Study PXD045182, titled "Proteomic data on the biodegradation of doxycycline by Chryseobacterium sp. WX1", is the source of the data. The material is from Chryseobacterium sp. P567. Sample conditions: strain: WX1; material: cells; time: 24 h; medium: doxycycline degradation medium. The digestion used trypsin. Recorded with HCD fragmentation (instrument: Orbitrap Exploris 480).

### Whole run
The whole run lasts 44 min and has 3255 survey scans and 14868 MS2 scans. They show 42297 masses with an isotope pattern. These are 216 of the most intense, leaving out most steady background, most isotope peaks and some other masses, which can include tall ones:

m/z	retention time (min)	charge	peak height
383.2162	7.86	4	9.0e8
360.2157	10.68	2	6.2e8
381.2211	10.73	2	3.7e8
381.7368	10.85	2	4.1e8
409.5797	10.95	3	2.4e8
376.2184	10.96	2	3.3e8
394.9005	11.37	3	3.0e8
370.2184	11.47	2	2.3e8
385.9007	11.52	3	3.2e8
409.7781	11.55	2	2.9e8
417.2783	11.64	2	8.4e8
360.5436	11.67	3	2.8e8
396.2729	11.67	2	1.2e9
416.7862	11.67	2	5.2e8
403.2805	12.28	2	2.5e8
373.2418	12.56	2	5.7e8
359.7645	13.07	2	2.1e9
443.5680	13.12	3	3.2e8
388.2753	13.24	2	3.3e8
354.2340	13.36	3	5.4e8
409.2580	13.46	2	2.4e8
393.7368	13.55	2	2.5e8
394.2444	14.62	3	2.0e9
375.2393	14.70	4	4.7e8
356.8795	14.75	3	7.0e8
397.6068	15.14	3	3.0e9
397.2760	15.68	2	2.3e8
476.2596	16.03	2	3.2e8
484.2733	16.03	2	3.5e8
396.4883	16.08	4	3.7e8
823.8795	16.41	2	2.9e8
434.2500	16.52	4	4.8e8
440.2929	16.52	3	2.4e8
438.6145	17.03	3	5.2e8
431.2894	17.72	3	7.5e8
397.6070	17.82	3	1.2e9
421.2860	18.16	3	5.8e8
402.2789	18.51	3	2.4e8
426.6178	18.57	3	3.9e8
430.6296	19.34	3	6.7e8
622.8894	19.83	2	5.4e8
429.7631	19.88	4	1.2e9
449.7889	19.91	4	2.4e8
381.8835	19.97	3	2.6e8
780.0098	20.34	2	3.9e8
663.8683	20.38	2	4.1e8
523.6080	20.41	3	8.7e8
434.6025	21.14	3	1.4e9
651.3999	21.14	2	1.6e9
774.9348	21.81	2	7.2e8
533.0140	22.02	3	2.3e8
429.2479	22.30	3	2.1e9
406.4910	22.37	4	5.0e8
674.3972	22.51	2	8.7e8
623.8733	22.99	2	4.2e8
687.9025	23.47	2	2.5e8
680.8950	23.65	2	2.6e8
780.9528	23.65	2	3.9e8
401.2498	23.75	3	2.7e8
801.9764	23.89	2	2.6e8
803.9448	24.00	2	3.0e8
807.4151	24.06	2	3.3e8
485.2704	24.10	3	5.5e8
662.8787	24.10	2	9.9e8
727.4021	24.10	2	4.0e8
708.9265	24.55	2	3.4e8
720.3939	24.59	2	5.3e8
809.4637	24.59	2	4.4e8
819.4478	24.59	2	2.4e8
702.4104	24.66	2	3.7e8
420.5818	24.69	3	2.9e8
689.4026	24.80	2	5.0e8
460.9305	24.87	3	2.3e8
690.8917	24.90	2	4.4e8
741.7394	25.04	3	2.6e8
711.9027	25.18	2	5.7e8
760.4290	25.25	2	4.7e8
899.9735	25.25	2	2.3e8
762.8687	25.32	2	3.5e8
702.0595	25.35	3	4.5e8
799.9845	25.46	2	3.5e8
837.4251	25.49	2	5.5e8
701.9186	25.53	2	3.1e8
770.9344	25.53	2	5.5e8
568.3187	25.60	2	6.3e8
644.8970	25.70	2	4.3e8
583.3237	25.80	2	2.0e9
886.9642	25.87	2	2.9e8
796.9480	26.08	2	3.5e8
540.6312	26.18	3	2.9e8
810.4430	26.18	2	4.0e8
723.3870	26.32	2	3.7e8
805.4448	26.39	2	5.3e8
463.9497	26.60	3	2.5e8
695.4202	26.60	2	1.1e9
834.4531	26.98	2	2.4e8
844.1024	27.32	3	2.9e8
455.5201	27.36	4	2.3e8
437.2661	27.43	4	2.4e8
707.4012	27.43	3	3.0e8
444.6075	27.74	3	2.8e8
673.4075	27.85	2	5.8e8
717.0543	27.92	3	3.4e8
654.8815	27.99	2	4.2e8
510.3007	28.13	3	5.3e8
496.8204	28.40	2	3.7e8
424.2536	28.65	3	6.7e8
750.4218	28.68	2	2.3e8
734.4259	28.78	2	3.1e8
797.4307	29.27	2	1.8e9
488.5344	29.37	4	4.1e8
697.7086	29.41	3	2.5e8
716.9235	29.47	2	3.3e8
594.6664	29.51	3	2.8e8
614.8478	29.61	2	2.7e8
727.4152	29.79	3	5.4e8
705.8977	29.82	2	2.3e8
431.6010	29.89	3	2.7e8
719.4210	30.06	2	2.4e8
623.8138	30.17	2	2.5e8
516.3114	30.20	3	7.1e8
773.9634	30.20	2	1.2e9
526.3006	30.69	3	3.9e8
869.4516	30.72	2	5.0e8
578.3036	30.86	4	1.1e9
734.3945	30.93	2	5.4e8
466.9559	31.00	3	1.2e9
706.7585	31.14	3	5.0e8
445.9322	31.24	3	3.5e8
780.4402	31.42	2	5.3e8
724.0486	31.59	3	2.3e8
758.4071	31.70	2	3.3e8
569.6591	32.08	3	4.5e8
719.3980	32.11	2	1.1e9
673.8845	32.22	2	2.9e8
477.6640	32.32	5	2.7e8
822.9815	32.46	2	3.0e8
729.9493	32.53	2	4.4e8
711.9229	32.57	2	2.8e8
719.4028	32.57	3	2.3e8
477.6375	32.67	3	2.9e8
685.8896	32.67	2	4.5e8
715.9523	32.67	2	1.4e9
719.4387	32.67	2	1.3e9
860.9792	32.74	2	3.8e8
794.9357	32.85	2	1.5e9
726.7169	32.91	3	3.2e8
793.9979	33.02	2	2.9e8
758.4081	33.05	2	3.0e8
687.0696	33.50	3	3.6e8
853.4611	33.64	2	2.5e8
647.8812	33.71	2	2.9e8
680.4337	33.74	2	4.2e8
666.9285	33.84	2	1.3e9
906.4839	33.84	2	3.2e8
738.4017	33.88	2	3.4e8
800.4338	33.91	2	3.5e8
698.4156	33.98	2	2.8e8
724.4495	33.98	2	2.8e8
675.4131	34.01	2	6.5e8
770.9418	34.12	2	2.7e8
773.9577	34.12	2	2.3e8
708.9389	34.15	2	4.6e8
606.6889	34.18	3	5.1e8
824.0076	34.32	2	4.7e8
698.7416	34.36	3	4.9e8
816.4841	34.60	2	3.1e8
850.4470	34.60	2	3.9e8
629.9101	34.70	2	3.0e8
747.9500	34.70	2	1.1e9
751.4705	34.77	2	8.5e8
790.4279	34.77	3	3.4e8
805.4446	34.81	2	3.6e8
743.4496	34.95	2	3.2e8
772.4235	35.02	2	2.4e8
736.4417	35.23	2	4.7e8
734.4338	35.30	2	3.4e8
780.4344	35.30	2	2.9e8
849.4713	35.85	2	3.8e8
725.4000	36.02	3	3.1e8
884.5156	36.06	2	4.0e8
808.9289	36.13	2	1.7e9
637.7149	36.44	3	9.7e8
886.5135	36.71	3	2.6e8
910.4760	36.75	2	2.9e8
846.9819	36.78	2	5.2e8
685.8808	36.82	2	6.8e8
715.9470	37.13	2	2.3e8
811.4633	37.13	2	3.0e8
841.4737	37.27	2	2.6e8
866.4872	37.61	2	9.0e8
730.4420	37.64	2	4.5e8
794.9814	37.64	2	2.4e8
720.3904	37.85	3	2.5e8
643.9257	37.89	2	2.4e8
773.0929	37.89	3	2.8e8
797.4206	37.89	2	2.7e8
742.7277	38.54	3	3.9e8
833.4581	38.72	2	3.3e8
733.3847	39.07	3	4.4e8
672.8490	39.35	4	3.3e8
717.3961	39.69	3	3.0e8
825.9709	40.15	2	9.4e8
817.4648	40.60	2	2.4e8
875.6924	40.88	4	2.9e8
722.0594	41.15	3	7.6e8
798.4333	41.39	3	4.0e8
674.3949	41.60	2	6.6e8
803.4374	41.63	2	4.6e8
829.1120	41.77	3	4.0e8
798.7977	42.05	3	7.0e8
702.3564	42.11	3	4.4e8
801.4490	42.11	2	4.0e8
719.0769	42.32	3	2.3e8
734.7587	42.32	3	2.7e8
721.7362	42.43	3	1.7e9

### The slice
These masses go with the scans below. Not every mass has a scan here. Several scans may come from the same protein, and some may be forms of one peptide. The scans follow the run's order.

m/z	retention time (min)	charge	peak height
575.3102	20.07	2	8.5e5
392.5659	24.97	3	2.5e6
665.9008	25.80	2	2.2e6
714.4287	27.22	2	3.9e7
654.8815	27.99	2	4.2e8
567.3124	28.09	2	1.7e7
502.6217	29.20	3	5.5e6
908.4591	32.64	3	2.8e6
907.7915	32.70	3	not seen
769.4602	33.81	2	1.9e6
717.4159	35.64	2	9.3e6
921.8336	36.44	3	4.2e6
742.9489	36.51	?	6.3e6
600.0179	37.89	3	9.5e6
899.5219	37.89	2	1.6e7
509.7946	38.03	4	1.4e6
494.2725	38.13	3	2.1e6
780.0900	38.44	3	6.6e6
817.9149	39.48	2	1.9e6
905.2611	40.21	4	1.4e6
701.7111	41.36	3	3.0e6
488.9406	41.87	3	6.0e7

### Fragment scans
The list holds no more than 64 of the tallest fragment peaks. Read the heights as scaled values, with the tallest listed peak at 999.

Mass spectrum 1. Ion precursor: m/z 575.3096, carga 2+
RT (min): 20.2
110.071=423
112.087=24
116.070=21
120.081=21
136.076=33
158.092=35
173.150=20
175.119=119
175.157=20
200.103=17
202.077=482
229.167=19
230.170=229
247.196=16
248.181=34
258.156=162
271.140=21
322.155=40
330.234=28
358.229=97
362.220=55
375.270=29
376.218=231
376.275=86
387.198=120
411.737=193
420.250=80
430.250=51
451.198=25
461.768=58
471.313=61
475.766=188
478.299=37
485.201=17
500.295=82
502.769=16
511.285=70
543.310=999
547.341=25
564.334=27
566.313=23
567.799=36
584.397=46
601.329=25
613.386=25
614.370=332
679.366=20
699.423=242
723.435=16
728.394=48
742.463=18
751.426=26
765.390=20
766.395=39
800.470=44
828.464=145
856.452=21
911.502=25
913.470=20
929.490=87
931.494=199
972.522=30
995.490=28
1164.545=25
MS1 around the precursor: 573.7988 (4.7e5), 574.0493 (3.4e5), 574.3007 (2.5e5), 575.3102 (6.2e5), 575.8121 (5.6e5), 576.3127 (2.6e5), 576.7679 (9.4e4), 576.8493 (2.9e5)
Ion assignments: 175.119: y1+ +R, 322.155: y2+ +M(ox), 451.198: y3+ +E, 358.229: b1+ +(tmt)-Q, 471.313: b2+ +L, 584.397: b3+ +L, 699.423: b4+ +D, 828.464: b5+ +E, 158.092: y1-NH3+, 258.156: y2-CH4SO+, 387.198: y3-CH4SO+, 728.394: y6-CH4SO+, 911.502: b6-CH4SO+, 330.234: a1+, 800.470: a5+, 543.310: parent-CH4SO++, 112.087: Imm-R-NH3, 230.170: intact tag
Candidates, best first:
#1 (tmt)-QLLDEM(ox)R (85%)
Protein: acetyl-CoA C-acyltransferase (AOB46_11045, A0A0N0ZWS6, Chryseobacterium indologenes)

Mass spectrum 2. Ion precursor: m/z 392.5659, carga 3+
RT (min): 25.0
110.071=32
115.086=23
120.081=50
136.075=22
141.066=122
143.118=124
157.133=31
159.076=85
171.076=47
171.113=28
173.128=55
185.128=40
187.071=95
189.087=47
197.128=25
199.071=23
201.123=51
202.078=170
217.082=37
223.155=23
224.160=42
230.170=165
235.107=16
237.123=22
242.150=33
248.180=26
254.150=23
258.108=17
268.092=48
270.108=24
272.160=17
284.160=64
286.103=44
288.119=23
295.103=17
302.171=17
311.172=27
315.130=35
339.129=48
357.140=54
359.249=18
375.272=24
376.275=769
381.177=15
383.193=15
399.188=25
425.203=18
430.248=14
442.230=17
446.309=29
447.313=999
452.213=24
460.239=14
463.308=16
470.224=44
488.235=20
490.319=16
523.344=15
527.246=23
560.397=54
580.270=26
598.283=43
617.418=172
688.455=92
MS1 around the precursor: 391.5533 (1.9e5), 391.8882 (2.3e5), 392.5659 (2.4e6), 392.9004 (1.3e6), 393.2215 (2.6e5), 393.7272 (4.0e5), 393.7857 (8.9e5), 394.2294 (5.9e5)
Ion assignments: 376.275: y1+ +K(tmt), 447.313: y2+ +A, 224.160: y2++, 560.397: y3+ +L, 617.418: y4+ +G, 688.455: y5+ +A, 187.071: b2+ +AD, 288.119: b3+ +T, 488.235: b5+ +SL, 359.249: y1-NH3+, 270.108: b3-H2O+, 357.140: b4-H2O+, 470.224: b5-H2O+, 598.283: b7-H2O+, 159.076: a2+, 460.239: a5+, 143.118: GL-CO internal, 157.133: LA-CO internal, 171.076: TS-H2O internal, 171.113: GL internal, 173.128: SL-CO internal, 185.128: LA internal, 189.087: TS internal, 199.071: DT-H2O internal, 201.123: SL internal, 217.082: DT internal, 242.150: LAG internal, 254.150: SLA-H2O internal, 272.160: SLA internal, 284.160: TSL-H2O internal, 302.171: TSL internal, 230.170: intact tag
Candidates, best first:
#1 ADTSLAGLAK(tmt) (99%)
Protein: acetyl-CoA C-acyltransferase (AOB46_11045, A0A0N0ZWS6, Chryseobacterium indologenes)

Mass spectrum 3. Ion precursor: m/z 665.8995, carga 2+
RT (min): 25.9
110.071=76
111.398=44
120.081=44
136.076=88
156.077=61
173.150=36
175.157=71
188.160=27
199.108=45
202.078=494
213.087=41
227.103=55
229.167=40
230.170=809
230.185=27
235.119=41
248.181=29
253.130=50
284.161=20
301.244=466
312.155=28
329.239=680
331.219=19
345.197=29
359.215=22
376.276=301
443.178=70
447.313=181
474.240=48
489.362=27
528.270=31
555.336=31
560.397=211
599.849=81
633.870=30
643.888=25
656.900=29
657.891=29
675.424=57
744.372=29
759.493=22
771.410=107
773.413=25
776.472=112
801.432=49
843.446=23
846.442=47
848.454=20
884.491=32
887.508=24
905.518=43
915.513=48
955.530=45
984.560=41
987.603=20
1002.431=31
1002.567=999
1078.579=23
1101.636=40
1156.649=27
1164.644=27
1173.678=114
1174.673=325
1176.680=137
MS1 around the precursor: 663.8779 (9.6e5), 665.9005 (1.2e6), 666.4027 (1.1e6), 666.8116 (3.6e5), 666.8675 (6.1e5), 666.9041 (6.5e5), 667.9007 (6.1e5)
Ion assignments: 376.276: y1+ +K(tmt), 447.313: y2+ +A, 560.397: y3+ +I, 675.424: y4+ +D, 776.472: y5+ +T, 905.518: y6+ +E, 1002.567: y7+ +P, 329.239: b1+ +(tmt)-V, 555.336: b3+ +PE, 771.410: b5+ +TD, 884.491: b6+ +I, 955.530: b7+ +A, 887.508: y6-H2O+, 984.560: y7-H2O+, 301.244: a1+, 656.900: parent-H2O++, 199.108: PE-CO internal, 227.103: PE internal, 443.178: PETD internal, 230.170: intact tag
Candidates, best first:
#1 (tmt)-VPETDIAK(tmt) (99%)
Protein: acetyl-CoA C-acyltransferase (AOB46_11045, A0A0N0ZWS6, Chryseobacterium indologenes)

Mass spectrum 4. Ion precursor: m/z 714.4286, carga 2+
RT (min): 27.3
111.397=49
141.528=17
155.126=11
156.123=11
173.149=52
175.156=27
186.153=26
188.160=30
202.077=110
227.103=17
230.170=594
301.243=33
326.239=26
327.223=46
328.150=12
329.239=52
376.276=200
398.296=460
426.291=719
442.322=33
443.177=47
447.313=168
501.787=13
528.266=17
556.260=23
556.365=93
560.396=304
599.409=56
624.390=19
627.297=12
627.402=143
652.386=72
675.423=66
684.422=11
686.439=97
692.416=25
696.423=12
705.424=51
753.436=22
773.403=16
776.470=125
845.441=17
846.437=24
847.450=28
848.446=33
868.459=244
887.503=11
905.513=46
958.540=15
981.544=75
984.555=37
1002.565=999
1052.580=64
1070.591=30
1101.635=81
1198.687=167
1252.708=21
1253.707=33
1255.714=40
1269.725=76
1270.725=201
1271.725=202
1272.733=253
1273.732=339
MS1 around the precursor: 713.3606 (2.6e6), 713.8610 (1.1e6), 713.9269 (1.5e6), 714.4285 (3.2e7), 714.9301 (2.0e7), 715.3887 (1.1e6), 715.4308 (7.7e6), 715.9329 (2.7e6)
Relative to scan 3, this peptide measures about 97.06 Da heavier. Shared peaks include that scan's y1+, y2+, y3+, y4+, y5+, y6+ and y7+. Moved by the same mass: scan 3's b1+ to 426.291 (b2+ here), b3+ to 652.386 (b4+ here), b5+ to 868.459 (b6+ here), b6+ to 981.544 (b7+ here), b7+ to 1052.580 (b8+ here).
Ion assignments: 376.276: y1+ +K(tmt), 447.313: y2+ +A, 560.396: y3+ +I, 675.423: y4+ +D, 776.470: y5+ +T, 905.513: y6+ +E, 1002.565: y7+ +P, 501.787: y7++, 1101.635: y8+ +V, 327.223: b1+ +(tmt)-P, 426.291: b2+ +V, 652.386: b4+ +PE, 753.436: b5+ +T, 868.459: b6+ +D, 981.544: b7+ +I, 1052.580: b8+ +A, 887.503: y6-H2O+, 984.555: y7-H2O+, 398.296: a2+, 624.390: a4+, 705.424: parent-H2O++, 227.103: PE internal, 328.150: PET internal, 443.177: PETD internal, 556.260: PETDI internal, 627.297: PETDIA internal, 230.170: intact tag
Candidates, best first:
#1 (tmt)-PVPETDIAK(tmt) (99%)
Protein: acetyl-CoA C-acyltransferase (AOB46_11045, A0A0N0ZWS6, Chryseobacterium indologenes)

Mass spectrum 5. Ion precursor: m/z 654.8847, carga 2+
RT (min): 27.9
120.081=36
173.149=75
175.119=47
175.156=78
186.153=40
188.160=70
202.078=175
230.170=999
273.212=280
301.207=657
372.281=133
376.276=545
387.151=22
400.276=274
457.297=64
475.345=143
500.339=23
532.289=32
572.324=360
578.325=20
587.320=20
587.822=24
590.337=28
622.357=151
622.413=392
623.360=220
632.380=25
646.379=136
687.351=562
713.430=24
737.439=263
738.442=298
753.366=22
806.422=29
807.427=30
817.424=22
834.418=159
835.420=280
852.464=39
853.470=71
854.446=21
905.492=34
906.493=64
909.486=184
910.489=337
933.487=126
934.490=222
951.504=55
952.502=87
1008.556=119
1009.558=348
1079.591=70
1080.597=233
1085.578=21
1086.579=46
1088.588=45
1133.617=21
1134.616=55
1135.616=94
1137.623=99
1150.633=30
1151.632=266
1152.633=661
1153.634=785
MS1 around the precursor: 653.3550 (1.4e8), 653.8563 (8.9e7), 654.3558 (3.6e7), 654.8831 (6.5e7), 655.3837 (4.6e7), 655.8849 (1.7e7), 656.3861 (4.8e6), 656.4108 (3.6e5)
Ion assignments: none
Candidates, best first: unassigned

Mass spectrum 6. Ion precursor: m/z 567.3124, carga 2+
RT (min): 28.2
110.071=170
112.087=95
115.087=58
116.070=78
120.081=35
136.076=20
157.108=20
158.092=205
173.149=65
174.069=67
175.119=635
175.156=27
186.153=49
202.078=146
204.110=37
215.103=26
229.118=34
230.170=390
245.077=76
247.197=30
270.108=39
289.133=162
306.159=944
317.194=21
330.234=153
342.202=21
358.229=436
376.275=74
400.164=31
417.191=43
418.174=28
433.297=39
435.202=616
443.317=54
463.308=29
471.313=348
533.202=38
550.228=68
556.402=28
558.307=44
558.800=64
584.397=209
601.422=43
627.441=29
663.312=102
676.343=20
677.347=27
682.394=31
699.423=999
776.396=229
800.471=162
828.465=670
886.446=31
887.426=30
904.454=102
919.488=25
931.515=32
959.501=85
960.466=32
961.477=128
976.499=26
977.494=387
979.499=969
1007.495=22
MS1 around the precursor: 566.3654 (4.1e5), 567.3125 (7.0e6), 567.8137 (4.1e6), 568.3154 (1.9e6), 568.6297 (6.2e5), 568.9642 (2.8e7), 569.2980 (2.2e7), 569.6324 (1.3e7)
Against scan 1, this peptide measures about 15.99 Da lighter. Shared peaks include scan 1's b1+, b2+, b3+, b4+, b5+ and y1+. Moved by the same mass: scan 1's y2+ to 306.159, y3+ to 435.202.
Ion assignments: 175.119: y1+ +R, 306.159: y2+ +M, 435.202: y3+ +E, 550.228: y4+ +D, 663.312: y5+ +L, 776.396: y6+ +L, 358.229: b1+ +(tmt)-Q, 471.313: b2+ +L, 584.397: b3+ +L, 699.423: b4+ +D, 828.465: b5+ +E, 959.501: b6+ +M, 157.108: y1-H2O+, 158.092: y1-NH3+, 289.133: y2-NH3+, 417.191: y3-H2O+, 418.174: y3-NH3+, 533.202: y4-NH3+, 682.394: b4-NH3+, 330.234: a1+, 443.317: a2+, 556.402: a3+, 800.471: a5+, 931.515: a6+, 558.307: parent-H2O++, 558.800: parent-NH3++, 229.118: LD internal, 245.077: DE internal, 342.202: LLD internal, 112.087: Imm-R-NH3, 230.170: intact tag
Candidates, best first:
#1 (tmt)-QLLDEMR (99%)
Protein: acetyl-CoA C-acyltransferase (AOB46_11045, A0A0N0ZWS6, Chryseobacterium indologenes)

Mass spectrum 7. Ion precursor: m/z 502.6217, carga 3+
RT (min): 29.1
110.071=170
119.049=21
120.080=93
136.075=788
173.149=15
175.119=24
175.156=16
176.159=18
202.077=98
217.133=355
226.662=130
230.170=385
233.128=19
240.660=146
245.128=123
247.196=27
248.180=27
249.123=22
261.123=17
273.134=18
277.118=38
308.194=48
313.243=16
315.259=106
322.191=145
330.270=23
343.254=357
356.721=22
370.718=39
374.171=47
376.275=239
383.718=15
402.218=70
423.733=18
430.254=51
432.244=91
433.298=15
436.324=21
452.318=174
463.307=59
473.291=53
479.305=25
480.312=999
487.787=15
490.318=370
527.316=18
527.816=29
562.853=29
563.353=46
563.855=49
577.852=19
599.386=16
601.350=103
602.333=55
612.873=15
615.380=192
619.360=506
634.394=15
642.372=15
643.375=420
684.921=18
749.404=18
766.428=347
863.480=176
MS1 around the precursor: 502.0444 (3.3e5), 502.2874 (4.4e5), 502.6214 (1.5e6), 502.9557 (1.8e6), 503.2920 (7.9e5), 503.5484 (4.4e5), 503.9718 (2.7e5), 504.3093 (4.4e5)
Ion assignments: 376.275: y1+ +K(tmt), 490.318: y2+ +N, 619.360: y3+ +E, 766.428: y4+ +F, 383.718: y4++, 863.480: y5+ +P, 432.244: y5++, 343.254: b1+ +(tmt)-L, 480.312: b2+ +H, 240.660: b2++, 643.375: b3+ +Y, 322.191: b3++, 370.718: b4++ +P, 473.291: y2-NH3+, 601.350: y3-H2O+, 602.333: y3-NH3+, 749.404: y4-NH3+, 423.733: y5-NH3++, 315.259: a1+, 452.318: a2+, 615.380: a3+, 217.133: PF-CO internal, 233.128: YP-CO internal, 245.128: PF internal, 249.123: FE-CO internal, 261.123: YP internal, 277.118: FE internal, 374.171: PFE internal, 110.071: Imm-H, 120.080: Imm-F, 136.075: Imm-Y, 230.170: intact tag
Candidates, best first:
#1 (tmt)-LHYPFENK(tmt) (99%)
Protein: Isoleucine--tRNA ligase (ileS, A0A411DNW4, Chryseobacterium indologenes)

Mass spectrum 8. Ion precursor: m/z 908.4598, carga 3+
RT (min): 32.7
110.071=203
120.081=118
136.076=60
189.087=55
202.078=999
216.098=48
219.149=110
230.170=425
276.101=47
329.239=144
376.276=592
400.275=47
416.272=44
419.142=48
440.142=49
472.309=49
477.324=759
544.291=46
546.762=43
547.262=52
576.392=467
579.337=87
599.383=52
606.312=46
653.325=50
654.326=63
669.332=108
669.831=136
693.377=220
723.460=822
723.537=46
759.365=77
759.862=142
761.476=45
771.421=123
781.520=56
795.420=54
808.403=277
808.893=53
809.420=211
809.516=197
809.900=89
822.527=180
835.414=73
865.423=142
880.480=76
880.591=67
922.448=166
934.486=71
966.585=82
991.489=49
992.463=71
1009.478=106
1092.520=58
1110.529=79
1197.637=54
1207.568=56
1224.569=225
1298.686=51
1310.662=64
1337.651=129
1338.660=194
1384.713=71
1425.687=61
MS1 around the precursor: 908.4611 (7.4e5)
Ion assignments: 376.276: y1+ +K(tmt), 477.324: y2+ +T, 576.392: y3+ +V, 723.460: y4+ +F, 822.527: y5+ +V, 966.585: y7+ +GS, 1384.713: y11+, 329.239: b1+ +(tmt)-V, 416.272: b2+ +S, 579.337: b3+ +Y, 693.377: b4+ +N, 808.403: b5+ +D, 865.423: b6+ +G, 922.448: b7+ +G, 1009.478: b8+ +S, 1110.529: b9+ +T, 1224.569: b10+ +N, 1337.651: b11+ +I, 1092.520: b9-H2O+, 189.087: ST internal, 216.098: TN internal, 419.142: STDD internal, 120.081: Imm-F, 136.076: Imm-Y, 230.170: intact tag, 1338.660: b11+ M+1
Candidates, best first:
#1 (tmt)-VSYNDGGSTNISTDDGSVFVTK(tmt) as its M+2 isotope (99%)
Protein: Lipoprotein (EU348_17475, A0A411DR75, Chryseobacterium indologenes)

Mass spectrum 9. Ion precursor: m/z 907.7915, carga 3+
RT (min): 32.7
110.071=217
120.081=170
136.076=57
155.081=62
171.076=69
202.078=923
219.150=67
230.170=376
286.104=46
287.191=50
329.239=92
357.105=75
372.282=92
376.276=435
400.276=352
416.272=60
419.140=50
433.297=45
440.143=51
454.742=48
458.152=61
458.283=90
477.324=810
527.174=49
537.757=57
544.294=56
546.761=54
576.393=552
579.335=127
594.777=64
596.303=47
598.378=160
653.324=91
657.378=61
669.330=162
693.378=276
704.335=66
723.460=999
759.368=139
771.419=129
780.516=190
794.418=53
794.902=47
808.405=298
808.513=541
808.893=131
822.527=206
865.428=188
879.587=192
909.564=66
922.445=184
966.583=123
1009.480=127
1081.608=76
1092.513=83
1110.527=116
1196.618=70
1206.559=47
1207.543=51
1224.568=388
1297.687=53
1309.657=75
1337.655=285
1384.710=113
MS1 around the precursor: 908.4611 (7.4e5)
Ion assignments: 376.276: y1+ +K(tmt), 477.324: y2+ +T, 576.393: y3+ +V, 723.460: y4+ +F, 822.527: y5+ +V, 909.564: y6+ +S, 966.583: y7+ +G, 1081.608: y8+ +D, 1297.687: y10+ +TD, 1384.710: y11+ +S, 329.239: b1+ +(tmt)-V, 416.272: b2+ +S, 579.335: b3+ +Y, 693.378: b4+ +N, 808.405: b5+ +D, 865.428: b6+ +G, 922.445: b7+ +G, 1009.480: b8+ +S, 1110.527: b9+ +T, 1224.568: b10+ +N, 1337.655: b11+ +I, 1092.513: b9-H2O+, 1206.559: b10-H2O+, 1207.543: b10-NH3+, 1309.657: a11+, 419.140: STDD internal, 120.081: Imm-F, 136.076: Imm-Y, 230.170: intact tag
Candidates, best first:
#1 (tmt)-VSYNDGGSTNISTDDGSVFVTK(tmt) (99%)
Protein: Lipoprotein (EU348_17475, A0A411DR75, Chryseobacterium indologenes)

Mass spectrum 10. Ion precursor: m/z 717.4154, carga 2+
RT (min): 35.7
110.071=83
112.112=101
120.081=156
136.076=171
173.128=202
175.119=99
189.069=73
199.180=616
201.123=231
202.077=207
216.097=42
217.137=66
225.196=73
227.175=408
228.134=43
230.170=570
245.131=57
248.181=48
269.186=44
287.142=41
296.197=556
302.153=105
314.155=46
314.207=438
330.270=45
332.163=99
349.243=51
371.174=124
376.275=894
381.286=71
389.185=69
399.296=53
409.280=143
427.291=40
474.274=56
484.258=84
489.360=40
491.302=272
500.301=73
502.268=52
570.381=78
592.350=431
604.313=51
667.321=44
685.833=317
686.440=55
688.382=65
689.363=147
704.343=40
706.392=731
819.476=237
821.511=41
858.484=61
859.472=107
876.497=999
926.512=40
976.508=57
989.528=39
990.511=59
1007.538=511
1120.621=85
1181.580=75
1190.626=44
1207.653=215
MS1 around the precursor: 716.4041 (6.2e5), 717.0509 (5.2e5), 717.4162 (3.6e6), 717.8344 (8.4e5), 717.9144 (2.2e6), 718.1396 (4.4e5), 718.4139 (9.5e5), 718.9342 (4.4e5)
Ion assignments: 376.275: y1+ +K(tmt), 491.302: y2+ +D, 592.350: y3+ +T, 706.392: y4+ +N, 819.476: y5+ +L, 876.497: y6+ +G, 1007.538: y7+ +M, 1120.621: y8+ +L, 1207.653: y9+ +S, 227.175: b2+ +LI, 314.207: b3+ +S, 427.291: b4+ +L, 474.274: y2-NH3+, 688.382: y4-H2O+, 689.363: y4-NH3+, 858.484: y6-H2O+, 859.472: y6-NH3+, 989.528: y7-H2O+, 990.511: y7-NH3+, 1190.626: y9-NH3+, 296.197: b3-H2O+, 409.280: b4-H2O+, 199.180: a2+, 399.296: a4+, 173.128: IS-CO internal, 189.069: MG internal, 201.123: IS internal, 216.097: NT internal, 217.137: LM-CO internal, 228.134: LN internal, 245.131: LM internal, 302.153: LMG internal, 314.155: SLM-H2O internal, 332.163: SLM internal, 389.185: SLMG internal, 230.170: intact tag
Candidates, best first:
#1 LISLMGLNTDK(tmt) (99%)
Protein: acetyl-CoA C-acyltransferase (AOB46_11045, A0A0N0ZWS6, Chryseobacterium indologenes)

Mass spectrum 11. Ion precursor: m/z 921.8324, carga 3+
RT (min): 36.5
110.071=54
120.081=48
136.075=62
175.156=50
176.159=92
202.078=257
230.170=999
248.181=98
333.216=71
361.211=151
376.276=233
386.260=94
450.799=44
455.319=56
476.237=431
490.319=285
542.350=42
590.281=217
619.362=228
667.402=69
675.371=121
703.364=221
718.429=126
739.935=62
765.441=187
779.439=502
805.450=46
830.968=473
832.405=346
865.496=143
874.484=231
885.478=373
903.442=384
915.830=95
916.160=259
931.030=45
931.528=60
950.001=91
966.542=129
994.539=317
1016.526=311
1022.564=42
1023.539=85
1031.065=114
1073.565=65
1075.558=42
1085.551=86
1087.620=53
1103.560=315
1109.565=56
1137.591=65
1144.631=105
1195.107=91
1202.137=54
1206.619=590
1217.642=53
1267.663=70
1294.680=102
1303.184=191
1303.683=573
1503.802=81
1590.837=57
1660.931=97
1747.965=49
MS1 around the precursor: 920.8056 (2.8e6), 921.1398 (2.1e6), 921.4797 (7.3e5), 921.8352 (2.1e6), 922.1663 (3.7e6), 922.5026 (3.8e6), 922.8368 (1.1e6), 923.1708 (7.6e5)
Ion assignments: 376.276: y1+ +K(tmt), 490.319: y2+ +N, 619.362: y3+ +E, 718.429: y4+ +V, 865.496: y5+ +F, 994.539: y6+ +E, 1109.565: y7+ +D, 1206.619: y8+ +P, 1660.931: y10+ +PK(tmt), 830.968: y10++, 1747.965: y11+ +S, 874.484: y11++, 931.030: y12++ +L, 966.542: y13++ +A, 1031.065: y14++ +E, 1144.631: y16++ +NI, 1202.137: y17++ +D, 361.211: b1+ +(tmt)-M, 476.237: b2+ +D, 590.281: b3+ +N, 703.364: b4+ +I, 832.405: b5+ +E, 903.442: b6+ +A, 1016.526: b7+ +L, 1103.560: b8+ +S, 779.439: b10++ +PK(tmt), 885.478: b12++ +PD, 950.001: b13++ +E, 1023.539: b14++ +F, 1137.591: b16++ +VE, 1085.551: b8-H2O+, 333.216: a1+, 675.371: a4+, 1075.558: a8+, 915.830: parent-H2O+++, 916.160: parent-NH3+++, 455.319: PK(tmt) internal, 542.350: SPK(tmt) internal, 120.081: Imm-F, 230.170: intact tag, 931.528: y12++ M+1
Candidates, best first:
#1 (tmt)-MDNIEALSPK(tmt)PDEFVENK(tmt) (99%)
Protein: MFS transporter (EU348_14865, A0A411DPW0, Chryseobacterium indologenes)

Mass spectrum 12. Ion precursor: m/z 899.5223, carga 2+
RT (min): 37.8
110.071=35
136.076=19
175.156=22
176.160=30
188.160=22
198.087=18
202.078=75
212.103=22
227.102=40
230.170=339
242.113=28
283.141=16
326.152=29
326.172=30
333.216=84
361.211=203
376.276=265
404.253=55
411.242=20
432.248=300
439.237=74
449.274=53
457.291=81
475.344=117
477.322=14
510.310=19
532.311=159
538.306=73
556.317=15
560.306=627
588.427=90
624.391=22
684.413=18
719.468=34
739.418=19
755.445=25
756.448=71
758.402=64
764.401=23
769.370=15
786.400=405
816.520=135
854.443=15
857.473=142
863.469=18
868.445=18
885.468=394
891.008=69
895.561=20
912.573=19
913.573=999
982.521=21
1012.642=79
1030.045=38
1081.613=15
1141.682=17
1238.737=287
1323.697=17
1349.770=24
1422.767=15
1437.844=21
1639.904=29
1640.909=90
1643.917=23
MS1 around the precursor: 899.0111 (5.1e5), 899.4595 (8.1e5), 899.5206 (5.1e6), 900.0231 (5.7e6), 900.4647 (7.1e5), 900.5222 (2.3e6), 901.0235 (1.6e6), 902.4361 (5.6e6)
Ion assignments: 376.276: y1+ +K(tmt), 475.344: y2+ +V, 588.427: y3+ +L, 719.468: y4+ +M, 816.520: y5+ +P, 913.573: y6+ +P, 457.291: y6++, 1012.642: y7+ +V, 1141.682: y8+ +E, 1238.737: y9+ +P, 1437.844: y11+ +AQ, 361.211: b1+ +(tmt)-M, 432.248: b2+ +A, 560.306: b3+ +Q, 786.400: b5+ +PE, 885.468: b6+ +V, 982.521: b7+ +P, 1323.697: b10+ +PML, 1422.767: b11+ +V, 1349.770: y10-NH3+, 769.370: b5-NH3+, 868.445: b6-NH3+, 333.216: a1+, 404.253: a2+, 532.311: a3+, 758.402: a5+, 857.473: a6+, 891.008: parent-NH3++, 227.102: PE internal, 326.152: PPM internal, 326.172: PEV internal, 439.237: PPML internal, 538.306: PPMLV internal, 230.170: intact tag
Candidates, best first:
#1 (tmt)-MAQPEVPPMLVK(tmt) (99%)
Protein: Isoleucine--tRNA ligase (ileS, A0A411DNW4, Chryseobacterium indologenes)

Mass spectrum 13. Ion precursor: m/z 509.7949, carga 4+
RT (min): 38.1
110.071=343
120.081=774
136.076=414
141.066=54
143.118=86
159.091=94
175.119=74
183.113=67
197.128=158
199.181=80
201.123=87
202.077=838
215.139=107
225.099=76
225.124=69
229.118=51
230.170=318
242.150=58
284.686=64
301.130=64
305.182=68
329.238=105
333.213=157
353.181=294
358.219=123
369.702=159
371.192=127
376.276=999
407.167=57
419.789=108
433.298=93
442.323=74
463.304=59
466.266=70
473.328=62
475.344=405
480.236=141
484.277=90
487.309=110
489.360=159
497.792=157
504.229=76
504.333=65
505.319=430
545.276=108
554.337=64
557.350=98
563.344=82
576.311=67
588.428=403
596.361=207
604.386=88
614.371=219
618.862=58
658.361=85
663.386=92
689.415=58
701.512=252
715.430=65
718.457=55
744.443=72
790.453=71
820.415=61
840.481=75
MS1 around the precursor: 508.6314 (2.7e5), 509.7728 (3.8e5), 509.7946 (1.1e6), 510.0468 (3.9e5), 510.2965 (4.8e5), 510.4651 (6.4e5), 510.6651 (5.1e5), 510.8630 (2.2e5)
Ion assignments: 376.276: y1+ +K(tmt), 475.344: y2+ +V, 588.428: y3+ +I, 701.512: y4+ +L, 419.789: y5++ +H, 463.304: y6++ +S, 563.344: y8++ +EA, 663.386: y10++ +AE, 371.192: b3+ +ELQ, 484.277: b4+ +L, 554.337: y8-H2O++, 618.862: y9-H2O++, 225.124: b2-H2O+, 353.181: b3-H2O+, 466.266: b4-H2O+, 215.139: a2+, 110.071: Imm-H, 230.170: intact tag
Candidates, best first:
#1 ELQLINAEEASHLIVK(tmt) (99%)
Protein: Isoleucine--tRNA ligase (ileS, A0A411DNW4, Chryseobacterium indologenes)

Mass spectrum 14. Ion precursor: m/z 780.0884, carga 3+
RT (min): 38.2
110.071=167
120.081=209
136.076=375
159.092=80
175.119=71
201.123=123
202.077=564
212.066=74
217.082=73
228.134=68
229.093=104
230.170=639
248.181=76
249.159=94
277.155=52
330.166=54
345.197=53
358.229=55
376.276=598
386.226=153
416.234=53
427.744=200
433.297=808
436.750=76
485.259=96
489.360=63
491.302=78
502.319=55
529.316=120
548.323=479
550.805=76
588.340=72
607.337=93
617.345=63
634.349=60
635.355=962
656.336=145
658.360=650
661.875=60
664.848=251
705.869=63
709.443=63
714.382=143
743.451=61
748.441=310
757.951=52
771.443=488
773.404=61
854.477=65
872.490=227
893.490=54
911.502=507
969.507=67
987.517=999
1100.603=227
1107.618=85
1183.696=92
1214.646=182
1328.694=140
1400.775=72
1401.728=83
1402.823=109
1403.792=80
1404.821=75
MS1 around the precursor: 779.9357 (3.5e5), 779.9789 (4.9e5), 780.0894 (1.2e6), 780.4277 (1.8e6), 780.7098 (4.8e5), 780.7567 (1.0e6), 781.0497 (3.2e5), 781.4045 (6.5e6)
Ion assignments: 376.276: y1+ +K(tmt), 433.297: y2+ +G, 548.323: y3+ +N(deam), 635.355: y4+ +S, 748.441: y5+ +L, 911.502: y6+ +Y, 416.234: b2+ +(tmt)-GE, 529.316: b3+ +L, 658.360: b4+ +E, 771.443: b5+ +I, 872.490: b6+ +T, 987.517: b7+ +D, 1100.603: b8+ +I, 1214.646: b9+ +N, 1328.694: b10+ +N, 617.345: y4-H2O+, 893.490: y6-H2O+, 854.477: b6-H2O+, 969.507: b7-H2O+, 743.451: a5+, 201.123: LS internal, 217.082: TD internal, 228.134: IN internal, 229.093: NN internal, 249.159: YL-CO internal, 277.155: YL internal, 330.166: ITD internal, 485.259: ELEI internal, 136.076: Imm-Y, 230.170: intact tag
Candidates, best first:
#1 (tmt)-GELEITDINNVYLSN(deam)GK(tmt) (99%)
Protein: Glucose-1-phosphate thymidylyltransferase (rfbA, A0A411DR41, Chryseobacterium indologenes)

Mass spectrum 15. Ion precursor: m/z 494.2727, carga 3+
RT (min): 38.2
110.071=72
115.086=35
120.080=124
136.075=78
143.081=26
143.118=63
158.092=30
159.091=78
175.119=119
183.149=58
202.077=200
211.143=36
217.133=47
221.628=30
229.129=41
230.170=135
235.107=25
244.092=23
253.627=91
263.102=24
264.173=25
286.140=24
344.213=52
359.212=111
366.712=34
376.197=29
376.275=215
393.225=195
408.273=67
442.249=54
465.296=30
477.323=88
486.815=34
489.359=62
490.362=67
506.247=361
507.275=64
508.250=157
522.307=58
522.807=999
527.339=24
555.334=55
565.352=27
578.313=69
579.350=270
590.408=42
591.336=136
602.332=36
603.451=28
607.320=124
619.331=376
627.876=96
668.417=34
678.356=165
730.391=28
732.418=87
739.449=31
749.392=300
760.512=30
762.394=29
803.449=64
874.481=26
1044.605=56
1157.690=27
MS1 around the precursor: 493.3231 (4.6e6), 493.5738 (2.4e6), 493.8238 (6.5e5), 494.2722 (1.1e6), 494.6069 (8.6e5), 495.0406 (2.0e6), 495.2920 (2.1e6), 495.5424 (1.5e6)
Ion assignments: 175.119: y1+ +R, 393.225: y3+ +FA, 508.250: y4+ +D, 607.320: y5+ +V, 678.356: y6+ +A, 749.392: y7+ +A, 359.212: b1+ +(tmt)-E, 506.247: b2+ +M(ox), 619.331: b3+ +L, 732.418: b4+ +L, 803.449: b5+ +A, 874.481: b6+ +A, 158.092: y1-NH3+, 229.129: y2-NH3+, 376.197: y3-NH3+, 442.249: b2-CH4SO+, 555.334: b3-CH4SO+, 668.417: b4-CH4SO+, 739.449: b5-CH4SO+, 591.336: a3+, 286.140: AVD internal, 120.080: Imm-F, 230.170: intact tag
Candidates, best first:
#1 (tmt)-EM(ox)LLAAVDFAR (99%)
Protein: N-acetyltransferase (EU348_15300, A0A411DTY9, Chryseobacterium indologenes)

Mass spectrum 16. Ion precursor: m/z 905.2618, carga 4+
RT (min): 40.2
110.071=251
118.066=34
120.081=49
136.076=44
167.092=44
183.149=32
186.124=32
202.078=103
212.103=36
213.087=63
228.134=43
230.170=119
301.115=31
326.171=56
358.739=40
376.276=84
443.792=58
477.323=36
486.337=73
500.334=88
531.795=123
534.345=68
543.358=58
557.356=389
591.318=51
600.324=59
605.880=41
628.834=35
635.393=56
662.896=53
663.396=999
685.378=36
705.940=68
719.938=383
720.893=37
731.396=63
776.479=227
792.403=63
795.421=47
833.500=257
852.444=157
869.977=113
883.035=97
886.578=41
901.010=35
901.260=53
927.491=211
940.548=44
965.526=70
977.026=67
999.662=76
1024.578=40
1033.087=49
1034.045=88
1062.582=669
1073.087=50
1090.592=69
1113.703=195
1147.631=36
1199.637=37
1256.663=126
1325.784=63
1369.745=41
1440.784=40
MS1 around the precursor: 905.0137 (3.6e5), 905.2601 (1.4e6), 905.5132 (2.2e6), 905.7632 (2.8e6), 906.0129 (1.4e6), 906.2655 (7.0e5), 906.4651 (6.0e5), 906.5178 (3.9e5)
Ion assignments: 376.276: y1+ +K(tmt), 477.323: y2+ +T, 534.345: y3+ +G, 635.393: y4+ +T, 795.421: y5+ +C(cam), 852.444: y6+ +G, 965.526: y7+ +L, 1062.582: y8+ +P, 531.795: y8++, 1199.637: y9+ +H, 600.324: y9++, 1256.663: y10+ +G, 628.834: y10++, 1369.745: y11+ +L, 685.378: y11++, 1440.784: y12+ +A, 720.893: y12++, 869.977: y16++, 927.491: y17++ +N(deam), 977.026: y18++ +V, 1034.045: y19++ +N, 1090.592: y20++ +L, 358.739: b2++ +(tmt)-K(tmt)E, 886.578: b4+ +LG, 443.792: b4++, 999.662: b5+ +L, 500.334: b5++, 1113.703: b6+ +N, 557.356: b6++, 605.880: b7++ +P, 1325.784: b8+ +D, 663.396: b8++, 719.938: b9++ +I, 776.479: b10++ +L, 833.500: b11++ +N, 883.035: b12++ +V, 940.548: b13++ +N(deam), 1033.087: b16++ +GGA, 591.318: y9-H2O++, 1024.578: b16-NH3++, 901.010: parent-NH3++++, 212.103: NP internal, 213.087: PD internal, 228.134: LN internal, 301.115: N(deam)GGA internal, 326.171: PDI internal, 110.071: Imm-H, 230.170: intact tag, 901.260: parent-NH3++++ M+1
Candidates, best first:
#1 (tmt)-K(tmt)ELGLNPDILNVN(deam)GGAIALGHPLGC(cam)TGTK(tmt) (99%)
Protein: acetyl-CoA C-acyltransferase (AOB46_11045, A0A0N0ZWS6, Chryseobacterium indologenes)

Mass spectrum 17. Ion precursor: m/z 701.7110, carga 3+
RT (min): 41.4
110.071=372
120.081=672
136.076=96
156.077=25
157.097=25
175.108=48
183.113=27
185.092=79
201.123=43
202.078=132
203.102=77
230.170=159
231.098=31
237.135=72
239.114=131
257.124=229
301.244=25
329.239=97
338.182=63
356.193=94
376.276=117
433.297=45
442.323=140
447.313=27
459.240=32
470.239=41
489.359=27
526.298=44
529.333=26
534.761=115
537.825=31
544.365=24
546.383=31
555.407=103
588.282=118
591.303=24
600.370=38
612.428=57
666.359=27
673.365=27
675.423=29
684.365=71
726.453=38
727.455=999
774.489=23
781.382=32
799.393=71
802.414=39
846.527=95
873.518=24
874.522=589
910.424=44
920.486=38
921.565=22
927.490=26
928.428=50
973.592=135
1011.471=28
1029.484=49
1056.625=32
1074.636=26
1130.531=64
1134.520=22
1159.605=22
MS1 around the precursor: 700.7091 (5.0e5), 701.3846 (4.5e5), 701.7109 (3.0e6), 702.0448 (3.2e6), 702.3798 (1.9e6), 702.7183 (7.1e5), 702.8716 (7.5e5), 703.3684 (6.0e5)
Ion assignments: 257.124: y2+ +HT, 356.193: y3+ +V, 526.298: y5+ +GI, 684.365: y7+ +GT, 799.393: y8+ +D, 928.428: y9+ +E, 1029.484: y10+ +T, 1130.531: y11+ +T, 329.239: b1+ +(tmt)-V, 442.323: b2+ +I, 555.407: b3+ +L, 612.428: b4+ +G, 727.455: b5+ +D, 874.522: b6+ +F, 973.592: b7+ +V, 1074.636: b8+ +T, 239.114: y2-H2O+, 338.182: y3-H2O+, 666.359: y7-H2O+, 781.382: y8-H2O+, 910.424: y9-H2O+, 1011.471: y10-H2O+, 1056.625: b8-H2O+, 301.244: a1+, 846.527: a6+, 175.108: TT-CO internal, 183.113: VT-H2O internal, 185.092: TT-H2O internal, 201.123: VT internal, 203.102: TT internal, 231.098: TE internal, 237.135: VH internal, 110.071: Imm-H, 120.081: Imm-F, 230.170: intact tag
Candidates, best first:
#1 (tmt)-VILGDFVTTEDGTGIVHT (99%)
Protein: Isoleucine--tRNA ligase (ileS, A0A411DNW4, Chryseobacterium indologenes)

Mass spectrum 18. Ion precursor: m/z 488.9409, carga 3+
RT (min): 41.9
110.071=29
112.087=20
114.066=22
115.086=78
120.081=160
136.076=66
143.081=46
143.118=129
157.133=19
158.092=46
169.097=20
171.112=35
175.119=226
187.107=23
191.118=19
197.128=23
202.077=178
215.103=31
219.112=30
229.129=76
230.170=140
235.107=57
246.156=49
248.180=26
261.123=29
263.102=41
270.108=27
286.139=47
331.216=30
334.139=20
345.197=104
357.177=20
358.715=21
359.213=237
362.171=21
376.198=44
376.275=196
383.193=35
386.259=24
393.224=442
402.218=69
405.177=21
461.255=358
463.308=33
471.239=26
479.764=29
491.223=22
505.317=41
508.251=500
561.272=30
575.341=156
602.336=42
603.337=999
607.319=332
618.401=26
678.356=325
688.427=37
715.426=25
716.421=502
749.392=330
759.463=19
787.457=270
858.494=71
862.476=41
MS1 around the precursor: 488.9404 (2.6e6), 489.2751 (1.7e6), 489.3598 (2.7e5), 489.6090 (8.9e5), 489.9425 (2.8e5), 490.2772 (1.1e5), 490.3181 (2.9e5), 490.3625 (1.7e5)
Relative to scan 15, this peptide measures about 16.00 Da lighter. Recurring here: scan 15's b1+, y1+, y3+, y4+, y5+, y6+ and y7+. Shifted by that mass: scan 15's b3+ to 603.337, b4+ to 716.421, b5+ to 787.457, b6+ to 858.494.
Ion assignments: 175.119: y1+ +R, 246.156: y2+ +A, 393.224: y3+ +F, 508.251: y4+ +D, 607.319: y5+ +V, 678.356: y6+ +A, 749.392: y7+ +A, 862.476: y8+ +L, 359.213: b1+ +(tmt)-E, 603.337: b3+ +ML, 716.421: b4+ +L, 787.457: b5+ +A, 858.494: b6+ +A, 158.092: y1-NH3+, 229.129: y2-NH3+, 376.198: y3-NH3+, 491.223: y4-NH3+, 331.216: a1+, 575.341: a3+, 688.427: a4+, 759.463: a5+, 115.086: AA-CO internal, 143.081: AA internal, 143.118: AV-CO internal, 171.112: AV internal, 187.107: VD-CO internal, 191.118: FA-CO internal, 215.103: VD internal, 219.112: FA internal, 235.107: DF-CO internal, 263.102: DF internal, 286.139: AVD internal, 334.139: DFA internal, 357.177: AAVD internal, 362.171: VDF internal, 112.087: Imm-R-NH3, 120.081: Imm-F, 230.170: intact tag
Candidates, best first:
#1 (tmt)-EMLLAAVDFAR (99%)
Protein: N-acetyltransferase (EU348_15300, A0A411DTY9, Chryseobacterium indologenes)

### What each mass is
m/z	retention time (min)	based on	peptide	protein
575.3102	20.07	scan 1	(tmt)-QLLDEM(ox)R	acetyl-CoA C-acyltransferase (A0A0N0ZWS6)
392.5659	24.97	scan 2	ADTSLAGLAK(tmt)	acetyl-CoA C-acyltransferase (A0A0N0ZWS6)
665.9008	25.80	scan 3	(tmt)-VPETDIAK(tmt)	acetyl-CoA C-acyltransferase (A0A0N0ZWS6)
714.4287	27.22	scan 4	(tmt)-PVPETDIAK(tmt)	acetyl-CoA C-acyltransferase (A0A0N0ZWS6)
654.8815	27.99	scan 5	no label	-
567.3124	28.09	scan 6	(tmt)-QLLDEMR	acetyl-CoA C-acyltransferase (A0A0N0ZWS6)
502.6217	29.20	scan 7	(tmt)-LHYPFENK(tmt)	ileS
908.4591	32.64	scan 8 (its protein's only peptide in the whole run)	(tmt)-VSYNDGGSTNISTDDGSVFVTK(tmt) as its M+2 isotope	Lipoprotein (A0A411DR75) (rests on one peptide)
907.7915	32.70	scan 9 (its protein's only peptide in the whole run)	(tmt)-VSYNDGGSTNISTDDGSVFVTK(tmt)	Lipoprotein (A0A411DR75) (rests on one peptide)
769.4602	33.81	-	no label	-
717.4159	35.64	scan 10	LISLMGLNTDK(tmt)	acetyl-CoA C-acyltransferase (A0A0N0ZWS6)
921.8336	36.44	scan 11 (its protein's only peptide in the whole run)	(tmt)-MDNIEALSPK(tmt)PDEFVENK(tmt)	MFS transporter (A0A411DPW0) (rests on one peptide)
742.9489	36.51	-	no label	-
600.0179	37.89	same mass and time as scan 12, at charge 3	(tmt)-MAQPEVPPMLVK(tmt)	ileS
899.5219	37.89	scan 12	(tmt)-MAQPEVPPMLVK(tmt)	ileS
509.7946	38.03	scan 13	ELQLINAEEASHLIVK(tmt)	ileS
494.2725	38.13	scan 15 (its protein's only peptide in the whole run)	(tmt)-EM(ox)LLAAVDFAR	N-acetyltransferase (A0A411DTY9) (rests on one peptide)
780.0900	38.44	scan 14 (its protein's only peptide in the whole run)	(tmt)-GELEITDINNVYLSN(deam)GK(tmt)	rfbA (rests on one peptide)
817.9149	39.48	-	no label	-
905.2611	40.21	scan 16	(tmt)-K(tmt)ELGLNPDILNVN(deam)GGAIALGHPLGC(cam)TGTK(tmt)	acetyl-CoA C-acyltransferase (A0A0N0ZWS6)
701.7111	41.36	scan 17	(tmt)-VILGDFVTTEDGTGIVHT	ileS
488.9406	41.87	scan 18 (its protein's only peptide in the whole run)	(tmt)-EMLLAAVDFAR	N-acetyltransferase (A0A411DTY9) (rests on one peptide)

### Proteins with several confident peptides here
- Scans 1, 2, 3, 4, 6, 10 and 16: 6 peptides of acetyl-CoA C-acyltransferase (AOB46_11045, A0A0N0ZWS6, Chryseobacterium indologenes). These scans cover residues 71-81, 131-139, 221-230, 328-356 and 360-366 of its 392 residues.
- Scans 7, 12, 13 and 17: 4 peptides of Isoleucine--tRNA ligase (ileS, A0A411DNW4, Chryseobacterium indologenes). These scans cover residues 342-359, 373-384, 619-626 and 949-964 of its 1131 residues.